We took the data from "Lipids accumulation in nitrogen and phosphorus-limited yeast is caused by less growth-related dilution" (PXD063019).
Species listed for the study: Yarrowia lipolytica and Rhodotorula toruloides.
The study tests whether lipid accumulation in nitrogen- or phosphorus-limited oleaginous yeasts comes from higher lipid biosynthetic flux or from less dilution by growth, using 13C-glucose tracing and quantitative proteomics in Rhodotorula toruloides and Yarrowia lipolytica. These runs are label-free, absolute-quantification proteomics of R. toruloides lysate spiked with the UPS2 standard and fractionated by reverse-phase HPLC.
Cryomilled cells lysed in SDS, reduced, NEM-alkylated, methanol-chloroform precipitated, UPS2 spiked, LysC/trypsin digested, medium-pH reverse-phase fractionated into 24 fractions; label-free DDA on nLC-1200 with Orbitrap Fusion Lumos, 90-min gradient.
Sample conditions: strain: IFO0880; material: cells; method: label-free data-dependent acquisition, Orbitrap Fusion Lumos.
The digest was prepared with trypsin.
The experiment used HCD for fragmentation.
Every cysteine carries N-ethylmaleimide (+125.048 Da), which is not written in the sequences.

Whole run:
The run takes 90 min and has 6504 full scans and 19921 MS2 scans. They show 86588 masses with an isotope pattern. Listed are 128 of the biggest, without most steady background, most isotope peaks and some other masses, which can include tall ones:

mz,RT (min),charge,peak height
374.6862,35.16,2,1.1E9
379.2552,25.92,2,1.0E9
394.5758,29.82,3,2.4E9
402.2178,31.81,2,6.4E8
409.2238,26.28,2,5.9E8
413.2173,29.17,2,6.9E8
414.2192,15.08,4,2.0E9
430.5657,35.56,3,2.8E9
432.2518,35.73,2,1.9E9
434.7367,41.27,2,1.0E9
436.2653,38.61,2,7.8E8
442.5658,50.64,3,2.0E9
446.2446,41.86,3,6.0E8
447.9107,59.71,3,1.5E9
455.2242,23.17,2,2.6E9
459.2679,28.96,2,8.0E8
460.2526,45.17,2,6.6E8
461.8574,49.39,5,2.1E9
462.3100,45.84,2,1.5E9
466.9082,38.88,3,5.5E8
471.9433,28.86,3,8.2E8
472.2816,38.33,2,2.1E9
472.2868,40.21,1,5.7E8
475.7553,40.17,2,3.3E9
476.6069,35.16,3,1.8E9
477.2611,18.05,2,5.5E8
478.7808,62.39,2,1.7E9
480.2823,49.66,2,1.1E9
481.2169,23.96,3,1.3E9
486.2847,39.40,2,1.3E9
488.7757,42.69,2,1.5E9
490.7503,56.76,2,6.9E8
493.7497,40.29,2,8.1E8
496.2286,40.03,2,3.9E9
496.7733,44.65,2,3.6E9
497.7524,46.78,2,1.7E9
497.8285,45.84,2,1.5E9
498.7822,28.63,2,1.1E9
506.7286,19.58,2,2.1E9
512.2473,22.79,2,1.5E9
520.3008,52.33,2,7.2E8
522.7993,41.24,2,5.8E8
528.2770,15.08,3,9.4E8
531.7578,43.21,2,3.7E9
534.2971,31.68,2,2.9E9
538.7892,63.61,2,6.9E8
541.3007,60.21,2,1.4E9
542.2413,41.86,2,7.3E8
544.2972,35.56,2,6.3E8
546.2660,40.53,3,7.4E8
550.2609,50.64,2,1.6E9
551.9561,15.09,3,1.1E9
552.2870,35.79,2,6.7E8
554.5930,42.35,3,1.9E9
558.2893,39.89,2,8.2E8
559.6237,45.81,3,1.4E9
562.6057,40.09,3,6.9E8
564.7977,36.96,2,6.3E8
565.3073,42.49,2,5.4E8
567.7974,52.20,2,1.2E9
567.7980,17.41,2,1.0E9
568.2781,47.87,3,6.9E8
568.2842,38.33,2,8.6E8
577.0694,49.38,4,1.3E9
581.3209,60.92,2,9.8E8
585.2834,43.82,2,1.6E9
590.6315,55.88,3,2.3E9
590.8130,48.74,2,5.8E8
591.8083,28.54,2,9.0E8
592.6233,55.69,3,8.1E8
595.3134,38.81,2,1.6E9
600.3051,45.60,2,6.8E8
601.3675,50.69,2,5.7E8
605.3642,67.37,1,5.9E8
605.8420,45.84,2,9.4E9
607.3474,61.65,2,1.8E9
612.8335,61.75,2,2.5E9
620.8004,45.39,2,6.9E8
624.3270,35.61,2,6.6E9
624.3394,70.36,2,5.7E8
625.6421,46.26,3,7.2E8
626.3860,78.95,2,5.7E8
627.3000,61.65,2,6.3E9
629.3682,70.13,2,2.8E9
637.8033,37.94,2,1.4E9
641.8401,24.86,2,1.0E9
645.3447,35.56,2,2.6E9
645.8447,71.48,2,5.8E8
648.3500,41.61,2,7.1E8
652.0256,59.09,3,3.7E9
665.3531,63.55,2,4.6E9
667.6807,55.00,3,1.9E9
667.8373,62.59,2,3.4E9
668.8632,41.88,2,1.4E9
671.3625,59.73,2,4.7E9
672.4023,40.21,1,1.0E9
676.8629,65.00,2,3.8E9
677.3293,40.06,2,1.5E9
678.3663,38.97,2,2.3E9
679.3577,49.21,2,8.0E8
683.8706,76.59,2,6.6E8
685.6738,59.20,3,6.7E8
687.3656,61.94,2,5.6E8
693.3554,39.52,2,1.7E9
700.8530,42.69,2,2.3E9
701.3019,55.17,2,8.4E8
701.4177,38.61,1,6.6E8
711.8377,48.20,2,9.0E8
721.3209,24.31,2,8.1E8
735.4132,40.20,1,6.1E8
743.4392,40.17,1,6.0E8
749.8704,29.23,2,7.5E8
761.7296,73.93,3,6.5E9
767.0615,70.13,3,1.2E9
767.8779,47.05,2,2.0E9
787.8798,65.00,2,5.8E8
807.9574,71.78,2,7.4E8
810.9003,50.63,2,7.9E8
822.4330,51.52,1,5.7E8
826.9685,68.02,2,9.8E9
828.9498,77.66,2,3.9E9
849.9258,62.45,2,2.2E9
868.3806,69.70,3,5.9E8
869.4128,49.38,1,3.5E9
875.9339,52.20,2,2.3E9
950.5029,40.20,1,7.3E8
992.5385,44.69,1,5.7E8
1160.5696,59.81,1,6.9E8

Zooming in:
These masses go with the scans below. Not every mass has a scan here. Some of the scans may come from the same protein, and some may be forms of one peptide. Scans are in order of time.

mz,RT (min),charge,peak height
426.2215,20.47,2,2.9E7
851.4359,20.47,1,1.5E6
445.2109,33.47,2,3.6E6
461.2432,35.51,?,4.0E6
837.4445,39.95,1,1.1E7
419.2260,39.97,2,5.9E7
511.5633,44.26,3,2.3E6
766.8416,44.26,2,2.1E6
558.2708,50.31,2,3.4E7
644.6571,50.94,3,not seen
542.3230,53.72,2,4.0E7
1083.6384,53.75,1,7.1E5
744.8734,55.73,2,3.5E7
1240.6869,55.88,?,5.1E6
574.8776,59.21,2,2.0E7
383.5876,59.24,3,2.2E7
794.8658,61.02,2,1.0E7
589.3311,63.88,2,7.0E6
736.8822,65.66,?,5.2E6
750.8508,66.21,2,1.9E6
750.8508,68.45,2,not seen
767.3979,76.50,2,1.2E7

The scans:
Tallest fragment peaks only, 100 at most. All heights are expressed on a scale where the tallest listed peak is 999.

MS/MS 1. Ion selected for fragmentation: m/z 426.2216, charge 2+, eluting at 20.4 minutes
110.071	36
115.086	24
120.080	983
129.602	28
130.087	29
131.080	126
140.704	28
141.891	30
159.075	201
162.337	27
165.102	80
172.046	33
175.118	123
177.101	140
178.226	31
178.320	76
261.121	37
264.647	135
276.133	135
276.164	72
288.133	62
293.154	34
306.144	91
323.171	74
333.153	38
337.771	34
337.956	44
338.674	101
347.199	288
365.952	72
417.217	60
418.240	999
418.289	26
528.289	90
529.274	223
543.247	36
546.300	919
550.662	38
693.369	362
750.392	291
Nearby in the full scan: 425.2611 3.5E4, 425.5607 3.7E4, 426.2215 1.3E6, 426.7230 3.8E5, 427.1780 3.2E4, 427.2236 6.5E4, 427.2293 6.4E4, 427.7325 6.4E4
Possible identities:
1. TGFQAATR [99%]
From: RHTO0S06e02124g1_1 (RHTO0S_06e02124g, A0A061AV67)
Peak identities: y4 (418.240); immonium F (120.080); y5 (546.300); y6 (693.369); y7 (750.392); y3 (347.199); y5-NH3 (529.274); b2 (159.075); y5-H2O^2+ (264.647); internal FQ (276.133); a2 (131.080); y1 (175.118); y6-NH3^2+ (338.674); b3 (306.144); y5-H2O (528.289); y2 (276.164); b3-H2O (288.133); precursor-H2O^2+ (417.217); internal GFQ (333.153)

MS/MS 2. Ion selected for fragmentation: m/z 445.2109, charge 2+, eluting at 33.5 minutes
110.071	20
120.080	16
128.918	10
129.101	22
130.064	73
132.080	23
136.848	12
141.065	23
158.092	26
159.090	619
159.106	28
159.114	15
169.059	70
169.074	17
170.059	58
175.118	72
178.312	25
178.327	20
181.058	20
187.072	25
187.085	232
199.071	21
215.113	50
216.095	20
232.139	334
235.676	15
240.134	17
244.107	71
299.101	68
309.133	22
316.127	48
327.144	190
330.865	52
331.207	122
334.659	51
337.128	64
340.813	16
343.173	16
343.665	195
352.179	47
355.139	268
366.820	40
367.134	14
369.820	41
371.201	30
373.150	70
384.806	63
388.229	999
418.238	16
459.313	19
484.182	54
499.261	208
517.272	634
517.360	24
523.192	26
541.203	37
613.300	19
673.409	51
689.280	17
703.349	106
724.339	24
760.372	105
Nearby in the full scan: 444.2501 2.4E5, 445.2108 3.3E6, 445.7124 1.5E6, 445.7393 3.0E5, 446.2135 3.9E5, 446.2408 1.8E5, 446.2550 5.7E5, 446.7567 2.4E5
Possible identities:
1. EGWEGVGR [99%]
From: FAD/NAD(P)-binding domain-containing protein (AAT19DRAFT_11240, A0A2S9ZXM9)
Peak identities: y4 (388.229); y5 (517.272); immonium W (159.090); y2 (232.139); b3-H2O (355.139); y5-H2O (499.261); y6-NH3^2+ (343.665); y3 (331.207); y6 (703.349); y7 (760.372); y1 (175.118); internal GW (244.107); b3 (373.150); b2-H2O (169.059); b4-H2O (484.182); y2-NH3 (215.113); internal WE (316.127); y6^2+ (352.179); b5-H2O (541.203); y4-NH3 (371.201); y1-NH3 (158.092); b2 (187.072); y6-H2O^2+ (343.173)

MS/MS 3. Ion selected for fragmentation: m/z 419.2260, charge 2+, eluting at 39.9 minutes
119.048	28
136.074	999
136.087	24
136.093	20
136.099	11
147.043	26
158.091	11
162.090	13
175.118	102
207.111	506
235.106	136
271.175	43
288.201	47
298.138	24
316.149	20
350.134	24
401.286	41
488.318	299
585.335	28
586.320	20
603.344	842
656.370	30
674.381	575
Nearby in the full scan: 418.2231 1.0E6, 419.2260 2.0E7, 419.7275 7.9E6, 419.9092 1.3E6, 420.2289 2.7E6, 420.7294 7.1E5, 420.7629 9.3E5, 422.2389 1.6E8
Possible identities:
1. YADSLLR [99%]
From: Cullin-1 (AAT19DRAFT_10797, A0A2S9ZY05)
Peak identities: immonium Y (136.074); y5 (603.344); y6 (674.381); a2 (207.111); y4 (488.318); b2 (235.106); y1 (175.118); y2 (288.201); y2-NH3 (271.175); y3 (401.286); y6-H2O (656.370); y5-H2O (585.335); internal DSL-H2O (298.138); b3 (350.134); internal DSL (316.149); y5-NH3 (586.320); y1-NH3 (158.091)

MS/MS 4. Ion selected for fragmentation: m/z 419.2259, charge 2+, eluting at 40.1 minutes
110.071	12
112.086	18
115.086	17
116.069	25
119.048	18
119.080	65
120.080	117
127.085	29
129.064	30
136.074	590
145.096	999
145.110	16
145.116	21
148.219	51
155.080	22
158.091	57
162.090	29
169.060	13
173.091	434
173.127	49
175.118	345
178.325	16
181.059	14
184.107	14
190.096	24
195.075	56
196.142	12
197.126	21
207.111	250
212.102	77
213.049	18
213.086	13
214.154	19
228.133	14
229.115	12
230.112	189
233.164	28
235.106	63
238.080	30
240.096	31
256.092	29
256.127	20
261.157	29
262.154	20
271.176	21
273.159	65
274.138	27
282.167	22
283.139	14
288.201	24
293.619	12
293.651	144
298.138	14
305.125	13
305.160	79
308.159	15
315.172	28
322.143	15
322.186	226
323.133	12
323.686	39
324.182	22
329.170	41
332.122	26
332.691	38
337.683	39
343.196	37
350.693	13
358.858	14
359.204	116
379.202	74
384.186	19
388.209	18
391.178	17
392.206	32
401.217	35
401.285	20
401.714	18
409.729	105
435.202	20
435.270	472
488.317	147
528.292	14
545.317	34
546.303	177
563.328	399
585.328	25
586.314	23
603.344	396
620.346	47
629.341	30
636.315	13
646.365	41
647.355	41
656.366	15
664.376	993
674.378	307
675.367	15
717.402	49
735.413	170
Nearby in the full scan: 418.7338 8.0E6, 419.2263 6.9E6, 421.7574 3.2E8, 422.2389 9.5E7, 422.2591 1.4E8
Same precursor as scan 3 and at about the same time. Recurring here: that scan's b2, y1, y2, y3, y4, y5 and y6.
Possible identities:
1. YADSLLR [99%]
From: Cullin-1 (AAT19DRAFT_10797, A0A2S9ZY05)
Peak identities: immonium Y (136.074); y5 (603.344); y1 (175.118); y6 (674.378); a2 (207.111); y4 (488.317); b2 (235.106); y1-NH3 (158.091); b3-H2O (332.122); y5-H2O (585.328); y2 (288.201); y5-NH3 (586.314); y2-NH3 (271.176); y3 (401.285); immonium R-NH3 (112.086); a3 (322.143); y6-H2O (656.366)

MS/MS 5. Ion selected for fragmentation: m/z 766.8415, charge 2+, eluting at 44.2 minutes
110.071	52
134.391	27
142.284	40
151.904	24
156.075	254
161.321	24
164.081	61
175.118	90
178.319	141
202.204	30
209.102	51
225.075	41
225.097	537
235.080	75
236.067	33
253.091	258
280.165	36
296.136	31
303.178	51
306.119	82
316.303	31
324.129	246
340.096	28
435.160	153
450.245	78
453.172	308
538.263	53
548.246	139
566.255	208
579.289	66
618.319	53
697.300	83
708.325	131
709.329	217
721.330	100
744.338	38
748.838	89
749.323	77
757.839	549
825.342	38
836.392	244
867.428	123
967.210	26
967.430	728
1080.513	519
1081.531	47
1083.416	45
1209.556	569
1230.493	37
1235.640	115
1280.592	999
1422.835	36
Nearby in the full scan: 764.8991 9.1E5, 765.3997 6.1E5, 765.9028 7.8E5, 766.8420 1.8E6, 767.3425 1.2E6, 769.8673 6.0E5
Possible identities:
1. N(+0.98)HAEIMQEEFQR [99%]
From: Cullin-1 (AAT19DRAFT_10797, A0A2S9ZY05)
Peak identities: y10 (1280.592); y7 (967.430); y9 (1209.556); precursor-H2O^2+ (757.839); a2 (225.097); y8 (1080.513); b4 (453.172); b2 (253.091); b3 (324.129); y6 (836.392); y11^2+ (709.329); b5 (566.255); b4-H2O (435.160); b5-H2O (548.246); y5 (708.325); y1 (175.118); b6 (697.300); b3-H2O (306.119); y3 (450.245); b2-H2O (235.080); y4 (579.289); a5 (538.263); immonium H (110.071); internal HA (209.102); y2 (303.178); b7 (825.342); b10 (1230.493); b2-NH3 (236.067); a3 (296.136)

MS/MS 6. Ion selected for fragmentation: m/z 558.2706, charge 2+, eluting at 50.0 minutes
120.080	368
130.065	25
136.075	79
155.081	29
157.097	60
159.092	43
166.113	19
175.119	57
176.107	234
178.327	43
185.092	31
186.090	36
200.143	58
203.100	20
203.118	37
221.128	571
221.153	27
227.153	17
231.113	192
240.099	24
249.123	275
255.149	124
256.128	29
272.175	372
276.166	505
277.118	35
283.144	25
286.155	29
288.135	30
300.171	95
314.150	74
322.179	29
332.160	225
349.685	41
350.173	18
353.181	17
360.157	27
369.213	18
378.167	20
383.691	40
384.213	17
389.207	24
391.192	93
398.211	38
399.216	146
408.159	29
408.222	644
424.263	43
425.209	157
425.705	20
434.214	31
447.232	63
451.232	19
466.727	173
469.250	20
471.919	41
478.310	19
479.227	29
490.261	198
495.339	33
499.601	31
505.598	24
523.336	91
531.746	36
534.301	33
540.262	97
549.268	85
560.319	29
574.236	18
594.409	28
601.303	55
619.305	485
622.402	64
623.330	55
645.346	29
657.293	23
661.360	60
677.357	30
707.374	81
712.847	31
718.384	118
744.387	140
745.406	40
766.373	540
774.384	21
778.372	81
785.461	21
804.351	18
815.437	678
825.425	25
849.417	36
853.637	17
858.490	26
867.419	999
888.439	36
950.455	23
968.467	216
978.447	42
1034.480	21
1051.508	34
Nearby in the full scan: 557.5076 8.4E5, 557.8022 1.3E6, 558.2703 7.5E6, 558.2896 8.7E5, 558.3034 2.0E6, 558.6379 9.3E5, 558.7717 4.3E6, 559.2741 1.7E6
Possible identities:
1. FTTFEVDTR [99%]
From: BY PROTMAP: gi|472588666|gb|EMS26138.1| alkaline phosphatase D [Rhodosporidium toruloides NP11] gi|647396455|emb|CDR38676.1| RHTO0S03e12024g1_1 [Rhodosporidium toruloides] (FGENESH: predicted gene_17.48, A0A0K3CNZ7)
Peak identities: y7 (867.419); a2 (221.128); y6 (766.373); y2 (276.166); y5 (619.305); immonium F (120.080); b2 (249.123); b3-H2O (332.160); y8 (968.467); y4 (490.261); b2-H2O (231.113); y7-H2O^2+ (425.209); y3 (391.192); precursor-H2O^2+ (549.268); y1 (175.119); y6^2+ (383.691); y7-H2O (849.417); internal FE (277.118); y7^2+ (434.214); a3 (322.179); b4-H2O (479.227); internal TFE-H2O (360.157); y8-H2O (950.455); internal TFE (378.167); y7-NH3^2+ (425.705); b3 (350.173)
Probable second peptide in the scan: WLPGTISNAR (2+, m/z 557.80): b2 (300.171); y4 (447.232); y6 (661.360); y7 (718.384); y8 (815.437)

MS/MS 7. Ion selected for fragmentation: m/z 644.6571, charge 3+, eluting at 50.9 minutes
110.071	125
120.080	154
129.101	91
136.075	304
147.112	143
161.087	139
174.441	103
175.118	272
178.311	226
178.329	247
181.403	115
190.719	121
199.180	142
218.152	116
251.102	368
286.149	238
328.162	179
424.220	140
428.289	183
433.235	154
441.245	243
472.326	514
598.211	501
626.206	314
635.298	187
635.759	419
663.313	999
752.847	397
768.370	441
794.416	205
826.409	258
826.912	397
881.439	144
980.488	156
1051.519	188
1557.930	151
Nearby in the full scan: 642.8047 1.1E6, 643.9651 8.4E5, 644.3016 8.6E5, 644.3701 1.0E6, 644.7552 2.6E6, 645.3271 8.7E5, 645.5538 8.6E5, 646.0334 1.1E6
Possible identities:
1. RAFETYIAN(+0.98)ANHDPLAK [95%]
From: BY PROTMAP: gi|472588666|gb|EMS26138.1| alkaline phosphatase D [Rhodosporidium toruloides NP11] gi|647396455|emb|CDR38676.1| RHTO0S03e12024g1_1 [Rhodosporidium toruloides] (FGENESH: predicted gene_17.48, A0A0K3CNZ7)
Peak identities: b6 (768.370); b13^2+ (752.847); immonium Y (136.075); y7 (794.416); y10 (1051.519); y4 (428.289); y9 (980.488); immonium F (120.080); y8^2+ (433.235); b7 (881.439); y1 (147.112); y8-H2O^2+ (424.220); immonium H (110.071); y2 (218.152); y1-H2O (129.101)

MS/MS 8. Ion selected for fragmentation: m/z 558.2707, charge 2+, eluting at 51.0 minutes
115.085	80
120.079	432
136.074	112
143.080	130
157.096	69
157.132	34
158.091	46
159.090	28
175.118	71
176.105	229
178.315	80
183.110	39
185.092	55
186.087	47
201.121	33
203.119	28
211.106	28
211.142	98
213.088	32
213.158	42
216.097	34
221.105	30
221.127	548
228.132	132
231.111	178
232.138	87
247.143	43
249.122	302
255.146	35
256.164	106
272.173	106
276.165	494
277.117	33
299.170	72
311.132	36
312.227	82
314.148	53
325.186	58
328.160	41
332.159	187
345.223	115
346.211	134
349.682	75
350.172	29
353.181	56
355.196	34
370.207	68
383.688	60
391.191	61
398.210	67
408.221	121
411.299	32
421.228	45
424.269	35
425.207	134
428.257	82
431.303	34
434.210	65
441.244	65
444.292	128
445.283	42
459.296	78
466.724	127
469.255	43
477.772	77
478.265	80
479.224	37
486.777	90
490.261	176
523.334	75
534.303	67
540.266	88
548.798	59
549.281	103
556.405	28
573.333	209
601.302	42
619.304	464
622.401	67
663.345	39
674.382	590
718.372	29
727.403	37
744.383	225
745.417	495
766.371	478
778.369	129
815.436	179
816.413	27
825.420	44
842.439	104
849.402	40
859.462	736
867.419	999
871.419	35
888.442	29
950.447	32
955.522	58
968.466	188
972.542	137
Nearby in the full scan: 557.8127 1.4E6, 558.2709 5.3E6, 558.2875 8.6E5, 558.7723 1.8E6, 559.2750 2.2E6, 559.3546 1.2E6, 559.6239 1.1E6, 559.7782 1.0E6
Same precursor as scan 6. Shared peaks include scan 6's y3, y4, y5, y6, y6^2+, y7, y7^2+ and y8.
Possible identities:
1. FTTFEVDTR [99%]
From: BY PROTMAP: gi|472588666|gb|EMS26138.1| alkaline phosphatase D [Rhodosporidium toruloides NP11] gi|647396455|emb|CDR38676.1| RHTO0S03e12024g1_1 [Rhodosporidium toruloides] (FGENESH: predicted gene_17.48, A0A0K3CNZ7)
Peak identities: y7 (867.419); a2 (221.127); y2 (276.165); y6 (766.371); y5 (619.304); immonium F (120.079); b2 (249.122); y8 (968.466); b3-H2O (332.159); b2-H2O (231.111); y4 (490.261); y7-H2O^2+ (425.207); y1 (175.118); y7^2+ (434.210); y3 (391.191); y6^2+ (383.688); y1-NH3 (158.091); y7-H2O (849.402); b4-H2O (479.224); internal FE (277.117); y8-H2O (950.447); b3 (350.172)

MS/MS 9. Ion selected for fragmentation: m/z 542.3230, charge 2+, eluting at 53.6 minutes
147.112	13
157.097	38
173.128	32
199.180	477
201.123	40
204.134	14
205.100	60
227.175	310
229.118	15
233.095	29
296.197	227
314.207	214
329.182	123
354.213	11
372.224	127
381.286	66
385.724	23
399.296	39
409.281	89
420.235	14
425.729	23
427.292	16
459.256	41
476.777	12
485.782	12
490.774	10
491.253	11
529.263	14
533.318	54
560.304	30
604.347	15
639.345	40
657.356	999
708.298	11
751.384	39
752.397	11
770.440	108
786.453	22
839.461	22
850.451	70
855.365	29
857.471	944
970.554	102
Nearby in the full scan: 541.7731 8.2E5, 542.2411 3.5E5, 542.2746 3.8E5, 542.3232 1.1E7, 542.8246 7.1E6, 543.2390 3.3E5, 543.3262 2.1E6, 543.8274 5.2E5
Possible identities:
1. ILSLPTSPAGK [99%]
From: RNA helicase (FGENESH: predicted gene_6.237, A0A0K3CCH8)
Peak identities: y7 (657.356); y9 (857.471); a2 (199.180); b2 (227.175); b3-H2O (296.197); b3 (314.207); y4 (372.224); y7^2+ (329.182); y8 (770.440); y10 (970.554); b4-H2O (409.281); precursor-H2O^2+ (533.318); y5 (459.256); internal LS (201.123); y7-H2O (639.345); a4 (399.296); internal LS-CO (173.128); y6 (560.304); y8^2+ (385.724); y9-H2O (839.461); b4 (427.292); y2 (204.134); y9-H2O^2+ (420.235); y1 (147.112); y10-H2O^2+ (476.777); y10^2+ (485.782); y4-H2O (354.213)

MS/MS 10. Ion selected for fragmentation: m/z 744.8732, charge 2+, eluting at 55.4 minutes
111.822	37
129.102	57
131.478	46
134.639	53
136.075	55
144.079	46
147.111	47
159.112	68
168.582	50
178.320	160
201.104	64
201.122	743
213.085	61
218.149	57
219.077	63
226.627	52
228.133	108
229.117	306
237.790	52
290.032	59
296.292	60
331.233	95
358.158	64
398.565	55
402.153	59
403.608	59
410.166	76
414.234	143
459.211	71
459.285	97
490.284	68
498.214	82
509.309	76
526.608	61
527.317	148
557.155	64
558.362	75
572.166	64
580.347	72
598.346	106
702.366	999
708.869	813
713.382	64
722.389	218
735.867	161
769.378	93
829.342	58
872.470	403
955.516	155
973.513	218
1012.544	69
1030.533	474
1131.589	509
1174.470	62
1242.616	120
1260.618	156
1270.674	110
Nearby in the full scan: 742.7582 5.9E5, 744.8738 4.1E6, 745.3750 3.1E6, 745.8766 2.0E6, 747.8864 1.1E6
Possible identities:
1. DIETGTGLPDETLK [99%]
From: Cullin-1 (AAT19DRAFT_10797, A0A2S9ZY05)
Peak identities: y6 (702.366); a2 (201.122); y11 (1131.589); y10 (1030.533); y8 (872.470); b2 (229.117); y9 (973.513); precursor-H2O^2+ (735.867); y12 (1260.618); y9-H2O (955.516); y12-H2O (1242.616); b8-H2O (769.378); b5-H2O (498.214); b4 (459.211); y10-H2O (1012.544); y4 (490.284); b3 (358.158); internal PD (213.085); y1-H2O (129.102); y1 (147.111)

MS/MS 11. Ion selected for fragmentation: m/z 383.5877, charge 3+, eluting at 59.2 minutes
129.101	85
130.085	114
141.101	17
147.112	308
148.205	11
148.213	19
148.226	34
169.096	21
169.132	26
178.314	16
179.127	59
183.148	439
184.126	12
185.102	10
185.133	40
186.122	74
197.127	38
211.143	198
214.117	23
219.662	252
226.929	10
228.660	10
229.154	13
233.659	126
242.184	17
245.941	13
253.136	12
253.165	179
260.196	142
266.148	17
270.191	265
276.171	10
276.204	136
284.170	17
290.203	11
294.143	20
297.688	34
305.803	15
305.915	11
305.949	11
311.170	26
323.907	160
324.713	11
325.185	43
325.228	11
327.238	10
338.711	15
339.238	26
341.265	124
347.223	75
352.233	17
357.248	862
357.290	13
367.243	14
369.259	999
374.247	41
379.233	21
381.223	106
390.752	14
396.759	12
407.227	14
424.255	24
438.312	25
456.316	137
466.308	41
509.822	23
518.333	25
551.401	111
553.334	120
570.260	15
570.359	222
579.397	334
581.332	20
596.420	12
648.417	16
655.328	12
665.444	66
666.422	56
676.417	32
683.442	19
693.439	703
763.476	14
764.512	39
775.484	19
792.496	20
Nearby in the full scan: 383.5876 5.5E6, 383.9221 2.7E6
Possible identities:
1. IRVPLNVPIK [99%]
From: Cullin-1 (AAT19DRAFT_10797, A0A2S9ZY05)
Peak identities: b3 (369.259); y3 (357.248); b6 (693.439); internal PL-CO (183.148); b5 (579.397); y1 (147.112); b2 (270.191); y5 (570.359); internal PL (211.143); b2-NH3 (253.165); y2 (260.196); y4 (456.316); b4^2+ (233.659); a3 (341.265); y5-NH3 (553.334); y1-NH3 (130.085); a5 (551.401); y1-H2O (129.101); b6^2+ (347.223); internal NV-CO (186.122); a6 (665.444); y3^2+ (179.127); y6-NH3 (666.422); internal PLN (325.185); b4 (466.308); b3^2+ (185.133); a7 (764.512); internal VP (197.127); b6-NH3 (676.417); internal NVP (311.170); y3-H2O (339.238); internal VP-CO (169.132); y9^2+ (518.333); internal VPLN (424.255); internal NV (214.117); y9-NH3^2+ (509.822); b7 (792.496); b7-NH3 (775.484); y6 (683.442); b3-NH3 (352.233); y2-H2O (242.184); b6-NH3^2+ (338.711); y7^2+ (390.752); y7-NH3 (763.476); b7^2+ (396.759); b5^2+ (290.203); y4^2+ (228.660)

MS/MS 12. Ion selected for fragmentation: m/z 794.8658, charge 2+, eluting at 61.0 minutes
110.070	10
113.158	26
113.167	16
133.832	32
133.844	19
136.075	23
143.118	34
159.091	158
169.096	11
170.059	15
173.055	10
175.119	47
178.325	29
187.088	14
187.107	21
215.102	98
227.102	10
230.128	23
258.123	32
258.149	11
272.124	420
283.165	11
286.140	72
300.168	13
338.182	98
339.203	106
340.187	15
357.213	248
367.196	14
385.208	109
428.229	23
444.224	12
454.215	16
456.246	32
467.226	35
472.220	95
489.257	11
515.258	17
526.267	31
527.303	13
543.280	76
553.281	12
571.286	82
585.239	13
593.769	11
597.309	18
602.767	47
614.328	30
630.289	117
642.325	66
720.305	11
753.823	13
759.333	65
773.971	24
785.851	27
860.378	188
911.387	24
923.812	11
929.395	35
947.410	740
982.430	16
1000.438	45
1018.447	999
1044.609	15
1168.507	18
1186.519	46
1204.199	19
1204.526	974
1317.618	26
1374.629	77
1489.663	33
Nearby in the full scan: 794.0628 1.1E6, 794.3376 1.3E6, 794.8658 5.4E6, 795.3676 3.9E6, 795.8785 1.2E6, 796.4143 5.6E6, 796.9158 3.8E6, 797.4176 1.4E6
Possible identities:
1. VDGLWASTEYEYR [99%]
From: BY PROTMAP: gi|472588666|gb|EMS26138.1| alkaline phosphatase D [Rhodosporidium toruloides NP11] gi|647396455|emb|CDR38676.1| RHTO0S03e12024g1_1 [Rhodosporidium toruloides] (FGENESH: predicted gene_17.48, A0A0K3CNZ7)
Peak identities: y8 (1018.447); y9 (1204.526); y7 (947.410); b3 (272.124); a4 (357.213); y6 (860.378); immonium W (159.091); y4 (630.289); b4 (385.208); b2 (215.102); y2 (338.182); internal DGLW (472.220); b5 (571.286); y11 (1374.629); internal DGL (286.140); b6 (642.325); y5 (759.333); y9^2+ (602.767); y1 (175.119); y9-H2O (1186.519); y8-H2O (1000.438); y3 (467.226); y7-H2O (929.395); y12 (1489.663); internal WA (258.123); a6 (614.328); y10 (1317.618); internal GLWA (428.229); internal WA-CO (230.128); immonium Y (136.075); a2 (187.107); b4-H2O (367.196); internal LW (300.168); b5-H2O (553.281); internal DG (173.055)

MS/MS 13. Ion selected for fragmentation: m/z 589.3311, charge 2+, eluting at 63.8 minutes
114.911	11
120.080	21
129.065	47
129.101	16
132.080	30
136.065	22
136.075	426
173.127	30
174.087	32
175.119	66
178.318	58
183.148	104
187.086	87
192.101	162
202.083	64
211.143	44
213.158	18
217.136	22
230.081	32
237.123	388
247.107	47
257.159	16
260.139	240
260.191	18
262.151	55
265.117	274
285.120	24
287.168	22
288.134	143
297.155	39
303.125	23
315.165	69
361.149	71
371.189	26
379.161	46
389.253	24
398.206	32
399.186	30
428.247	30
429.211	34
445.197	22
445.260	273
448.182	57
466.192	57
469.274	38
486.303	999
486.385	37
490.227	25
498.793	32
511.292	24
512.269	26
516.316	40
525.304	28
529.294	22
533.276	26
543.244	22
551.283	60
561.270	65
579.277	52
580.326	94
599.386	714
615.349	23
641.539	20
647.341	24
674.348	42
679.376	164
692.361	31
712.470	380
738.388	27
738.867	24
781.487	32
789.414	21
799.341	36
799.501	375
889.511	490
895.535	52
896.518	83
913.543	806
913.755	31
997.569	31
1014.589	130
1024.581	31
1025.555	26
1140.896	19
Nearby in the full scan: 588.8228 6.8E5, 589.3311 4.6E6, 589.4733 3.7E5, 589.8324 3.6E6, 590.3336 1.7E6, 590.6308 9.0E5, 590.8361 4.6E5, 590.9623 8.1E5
Possible identities:
1. YTNSLLPTLR [99%]
From: RHTO0S05e07712g1_1 (RHTO0S_05e07712g, A0A061AT58)
Peak identities: y4 (486.303); y8 (913.543); y5 (599.386); immonium Y (136.075); a2 (237.123); y6 (712.470); y7 (799.501); b2 (265.117); y9 (1014.589); internal LP-CO (183.148); precursor-H2O^2+ (580.326); y8-NH3 (896.518); b3-H2O (361.149); internal NSL (315.165); y1 (175.119); b5-H2O (561.270); internal NS (202.083); a5 (551.283); b4 (466.192); b4-H2O (448.182); b5 (579.277); y8-H2O (895.535); b2-H2O (247.107); b3 (379.161); internal LP (211.143); b6-H2O (674.348); internal NSL-H2O (297.155); y4-NH3 (469.274); internal NS-CO (174.087); y7-H2O (781.487); y9-H2O^2+ (498.793); b6 (692.361); y9-NH3 (997.569); internal NSLL (428.247); y3 (389.253); b7 (789.414)

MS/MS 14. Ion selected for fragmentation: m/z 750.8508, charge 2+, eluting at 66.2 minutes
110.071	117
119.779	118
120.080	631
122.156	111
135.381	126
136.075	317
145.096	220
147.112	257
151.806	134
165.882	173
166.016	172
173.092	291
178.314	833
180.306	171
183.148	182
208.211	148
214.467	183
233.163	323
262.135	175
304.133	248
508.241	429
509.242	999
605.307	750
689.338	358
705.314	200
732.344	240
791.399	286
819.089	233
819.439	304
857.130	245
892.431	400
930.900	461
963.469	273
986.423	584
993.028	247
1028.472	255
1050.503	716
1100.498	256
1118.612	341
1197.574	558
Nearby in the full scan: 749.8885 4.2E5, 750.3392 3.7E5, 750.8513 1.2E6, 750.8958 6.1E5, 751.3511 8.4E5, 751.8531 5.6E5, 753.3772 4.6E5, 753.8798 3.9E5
Possible identities:
1. TAMFSATWPM(+15.99)SVR [99%]
From: RNA helicase (FGENESH: predicted gene_6.237, A0A0K3CCH8)
Peak identities: y5 (605.307); y9 (1050.503); immonium F (120.080); y10 (1197.574); y7 (892.431); b2 (173.092); y8 (963.469); b3 (304.133); a2 (145.096)

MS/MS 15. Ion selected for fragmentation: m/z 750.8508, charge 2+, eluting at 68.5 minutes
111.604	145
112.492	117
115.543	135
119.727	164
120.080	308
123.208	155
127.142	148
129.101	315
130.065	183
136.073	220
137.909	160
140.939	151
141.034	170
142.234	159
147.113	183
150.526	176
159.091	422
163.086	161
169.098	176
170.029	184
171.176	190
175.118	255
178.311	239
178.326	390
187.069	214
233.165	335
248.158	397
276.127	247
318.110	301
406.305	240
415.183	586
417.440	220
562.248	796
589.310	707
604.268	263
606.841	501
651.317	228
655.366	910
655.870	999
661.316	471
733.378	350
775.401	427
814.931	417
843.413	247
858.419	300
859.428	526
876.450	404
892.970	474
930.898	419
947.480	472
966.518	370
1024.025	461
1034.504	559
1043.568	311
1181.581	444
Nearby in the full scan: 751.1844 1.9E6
Possible identities:
1. TAM(+15.99)FSATWPMSVR [99%]
From: RNA helicase (FGENESH: predicted gene_6.237, A0A0K3CCH8)
Peak identities: y5 (589.310); internal WPM (415.183); y9 (1034.504); y7-NH3 (859.428); y8 (947.480); y10 (1181.581); y6 (775.401); immonium W (159.091); y7 (876.450); immonium F (120.080); y7-H2O (858.419); y1 (175.118)

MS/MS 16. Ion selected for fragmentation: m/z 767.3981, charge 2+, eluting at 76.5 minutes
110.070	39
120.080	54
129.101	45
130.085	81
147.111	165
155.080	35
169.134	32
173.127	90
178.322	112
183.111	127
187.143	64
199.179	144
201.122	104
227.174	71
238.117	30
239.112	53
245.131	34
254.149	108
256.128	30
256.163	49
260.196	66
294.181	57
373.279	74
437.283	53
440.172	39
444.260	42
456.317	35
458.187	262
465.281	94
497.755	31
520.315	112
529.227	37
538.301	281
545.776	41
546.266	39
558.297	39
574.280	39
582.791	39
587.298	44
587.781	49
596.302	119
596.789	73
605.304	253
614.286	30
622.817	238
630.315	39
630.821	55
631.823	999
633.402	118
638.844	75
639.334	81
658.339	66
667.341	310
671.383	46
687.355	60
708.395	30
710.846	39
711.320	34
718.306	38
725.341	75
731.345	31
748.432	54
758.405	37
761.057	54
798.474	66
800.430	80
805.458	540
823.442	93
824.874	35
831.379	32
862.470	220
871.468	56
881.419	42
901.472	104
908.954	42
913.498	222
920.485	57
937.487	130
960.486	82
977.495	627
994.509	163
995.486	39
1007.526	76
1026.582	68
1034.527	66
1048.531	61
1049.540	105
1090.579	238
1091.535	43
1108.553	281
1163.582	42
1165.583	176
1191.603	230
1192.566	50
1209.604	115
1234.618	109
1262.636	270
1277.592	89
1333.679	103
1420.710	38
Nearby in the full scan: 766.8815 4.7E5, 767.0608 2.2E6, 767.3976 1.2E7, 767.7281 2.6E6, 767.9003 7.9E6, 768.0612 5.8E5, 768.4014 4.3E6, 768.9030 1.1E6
Possible identities:
1. ISAPGTSDPGLPFFK [99%]
From: RHTO0S05e07712g1_1 (RHTO0S_05e07712g, A0A061AT58)
Peak identities: y12^2+ (631.823); y7 (805.458); y13^2+ (667.341); y4 (538.301); y10 (1108.553); y12 (1262.636); internal PGTSD (458.187); y12-H2O^2+ (622.817); y11 (1165.583); y1 (147.111); b2-H2O (183.111); b7-H2O (596.302); b3-H2O (254.149); b2 (201.122); y13 (1333.679); a2 (173.127); y1-NH3 (130.085); y9 (1007.526); y13-H2O^2+ (658.339); y8 (920.485); y2 (294.181); immonium F (120.080); y1-H2O (129.101); y10-NH3 (1091.535); y10-H2O^2+ (545.776); y10-NH3^2+ (546.266); y14^2+ (710.846); y14 (1420.710); precursor-H2O^2+ (758.405); internal PG (155.080); b8-H2O (711.320); internal SAP (256.128); y6 (708.395); internal SAP-H2O (238.117)

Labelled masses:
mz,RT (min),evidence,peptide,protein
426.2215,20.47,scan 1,TGFQAATR,RHTO0S06e02124g1_1 (A0A061AV67)
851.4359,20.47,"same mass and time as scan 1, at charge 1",TGFQAATR,RHTO0S06e02124g1_1 (A0A061AV67)
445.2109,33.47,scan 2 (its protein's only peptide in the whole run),EGWEGVGR,FAD/NAD(P)-binding domain-containing protein (A0A2S9ZXM9) (rests on one peptide)
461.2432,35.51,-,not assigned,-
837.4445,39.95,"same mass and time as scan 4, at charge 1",YADSLLR,Cullin-1 (A0A2S9ZY05)
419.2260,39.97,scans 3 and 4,YADSLLR,Cullin-1 (A0A2S9ZY05)
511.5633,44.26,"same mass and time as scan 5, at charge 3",N(+0.98)HAEIMQEEFQR,Cullin-1 (A0A2S9ZY05)
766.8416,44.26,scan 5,N(+0.98)HAEIMQEEFQR,Cullin-1 (A0A2S9ZY05)
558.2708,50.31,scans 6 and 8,FTTFEVDTR,BY PROTMAP: gi|472588666|gb|EMS26138.1| alkaline phosphatase D [Rhodosporidium toruloides NP11] gi|647396455|emb|CDR38676.1| RHTO0S03e12024g1_1 [Rhodosporidium toruloides] (A0A0K3CNZ7)
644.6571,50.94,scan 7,RAFETYIAN(+0.98)ANHDPLAK,BY PROTMAP: gi|472588666|gb|EMS26138.1| alkaline phosphatase D [Rhodosporidium toruloides NP11] gi|647396455|emb|CDR38676.1| RHTO0S03e12024g1_1 [Rhodosporidium toruloides] (A0A0K3CNZ7)
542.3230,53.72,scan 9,ILSLPTSPAGK,RNA helicase (A0A0K3CCH8)
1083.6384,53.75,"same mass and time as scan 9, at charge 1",ILSLPTSPAGK,RNA helicase (A0A0K3CCH8)
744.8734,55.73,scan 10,DIETGTGLPDETLK,Cullin-1 (A0A2S9ZY05)
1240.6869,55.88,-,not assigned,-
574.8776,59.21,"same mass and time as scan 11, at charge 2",IRVPLNVPIK,Cullin-1 (A0A2S9ZY05)
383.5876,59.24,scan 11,IRVPLNVPIK,Cullin-1 (A0A2S9ZY05)
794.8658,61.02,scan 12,VDGLWASTEYEYR,BY PROTMAP: gi|472588666|gb|EMS26138.1| alkaline phosphatase D [Rhodosporidium toruloides NP11] gi|647396455|emb|CDR38676.1| RHTO0S03e12024g1_1 [Rhodosporidium toruloides] (A0A0K3CNZ7)
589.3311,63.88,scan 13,YTNSLLPTLR,RHTO0S05e07712g1_1 (A0A061AT58)
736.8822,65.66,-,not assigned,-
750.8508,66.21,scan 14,TAMFSATWPM(+15.99)SVR,RNA helicase (A0A0K3CCH8)
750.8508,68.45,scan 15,TAM(+15.99)FSATWPMSVR,RNA helicase (A0A0K3CCH8)
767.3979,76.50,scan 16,ISAPGTSDPGLPFFK,RHTO0S05e07712g1_1 (A0A061AT58)

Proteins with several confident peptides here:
- Scans 3, 4, 5, 10 and 11: 4 peptides of Cullin-1 (AAT19DRAFT_10797, A0A2S9ZY05). These scans cover residues 298-309, 441-447, 670-683 and 713-722 of its 809 residues.
- Scans 6, 7, 8 and 12: 3 peptides of BY PROTMAP: gi|472588666|gb|EMS26138.1| alkaline phosphatase D [Rhodosporidium toruloides NP11] gi|647396455|emb|CDR38676.1| RHTO0S03e12024g1_1 [Rhodosporidium toruloides] (FGENESH: predicted gene_17.48, A0A0K3CNZ7). These scans cover residues 310-322, 474-490 and 650-658 of its 726 residues.
- Scans 9, 14 and 15: 2 peptides of RNA helicase (FGENESH: predicted gene_6.237, A0A0K3CCH8). These scans cover residues 236-246 and 381-393 of its 623 residues.
- Scans 13 and 16: 2 peptides of RHTO0S05e07712g1_1 (RHTO0S_05e07712g, A0A061AT58). These scans cover residues 146-160 and 366-375 of its 600 residues.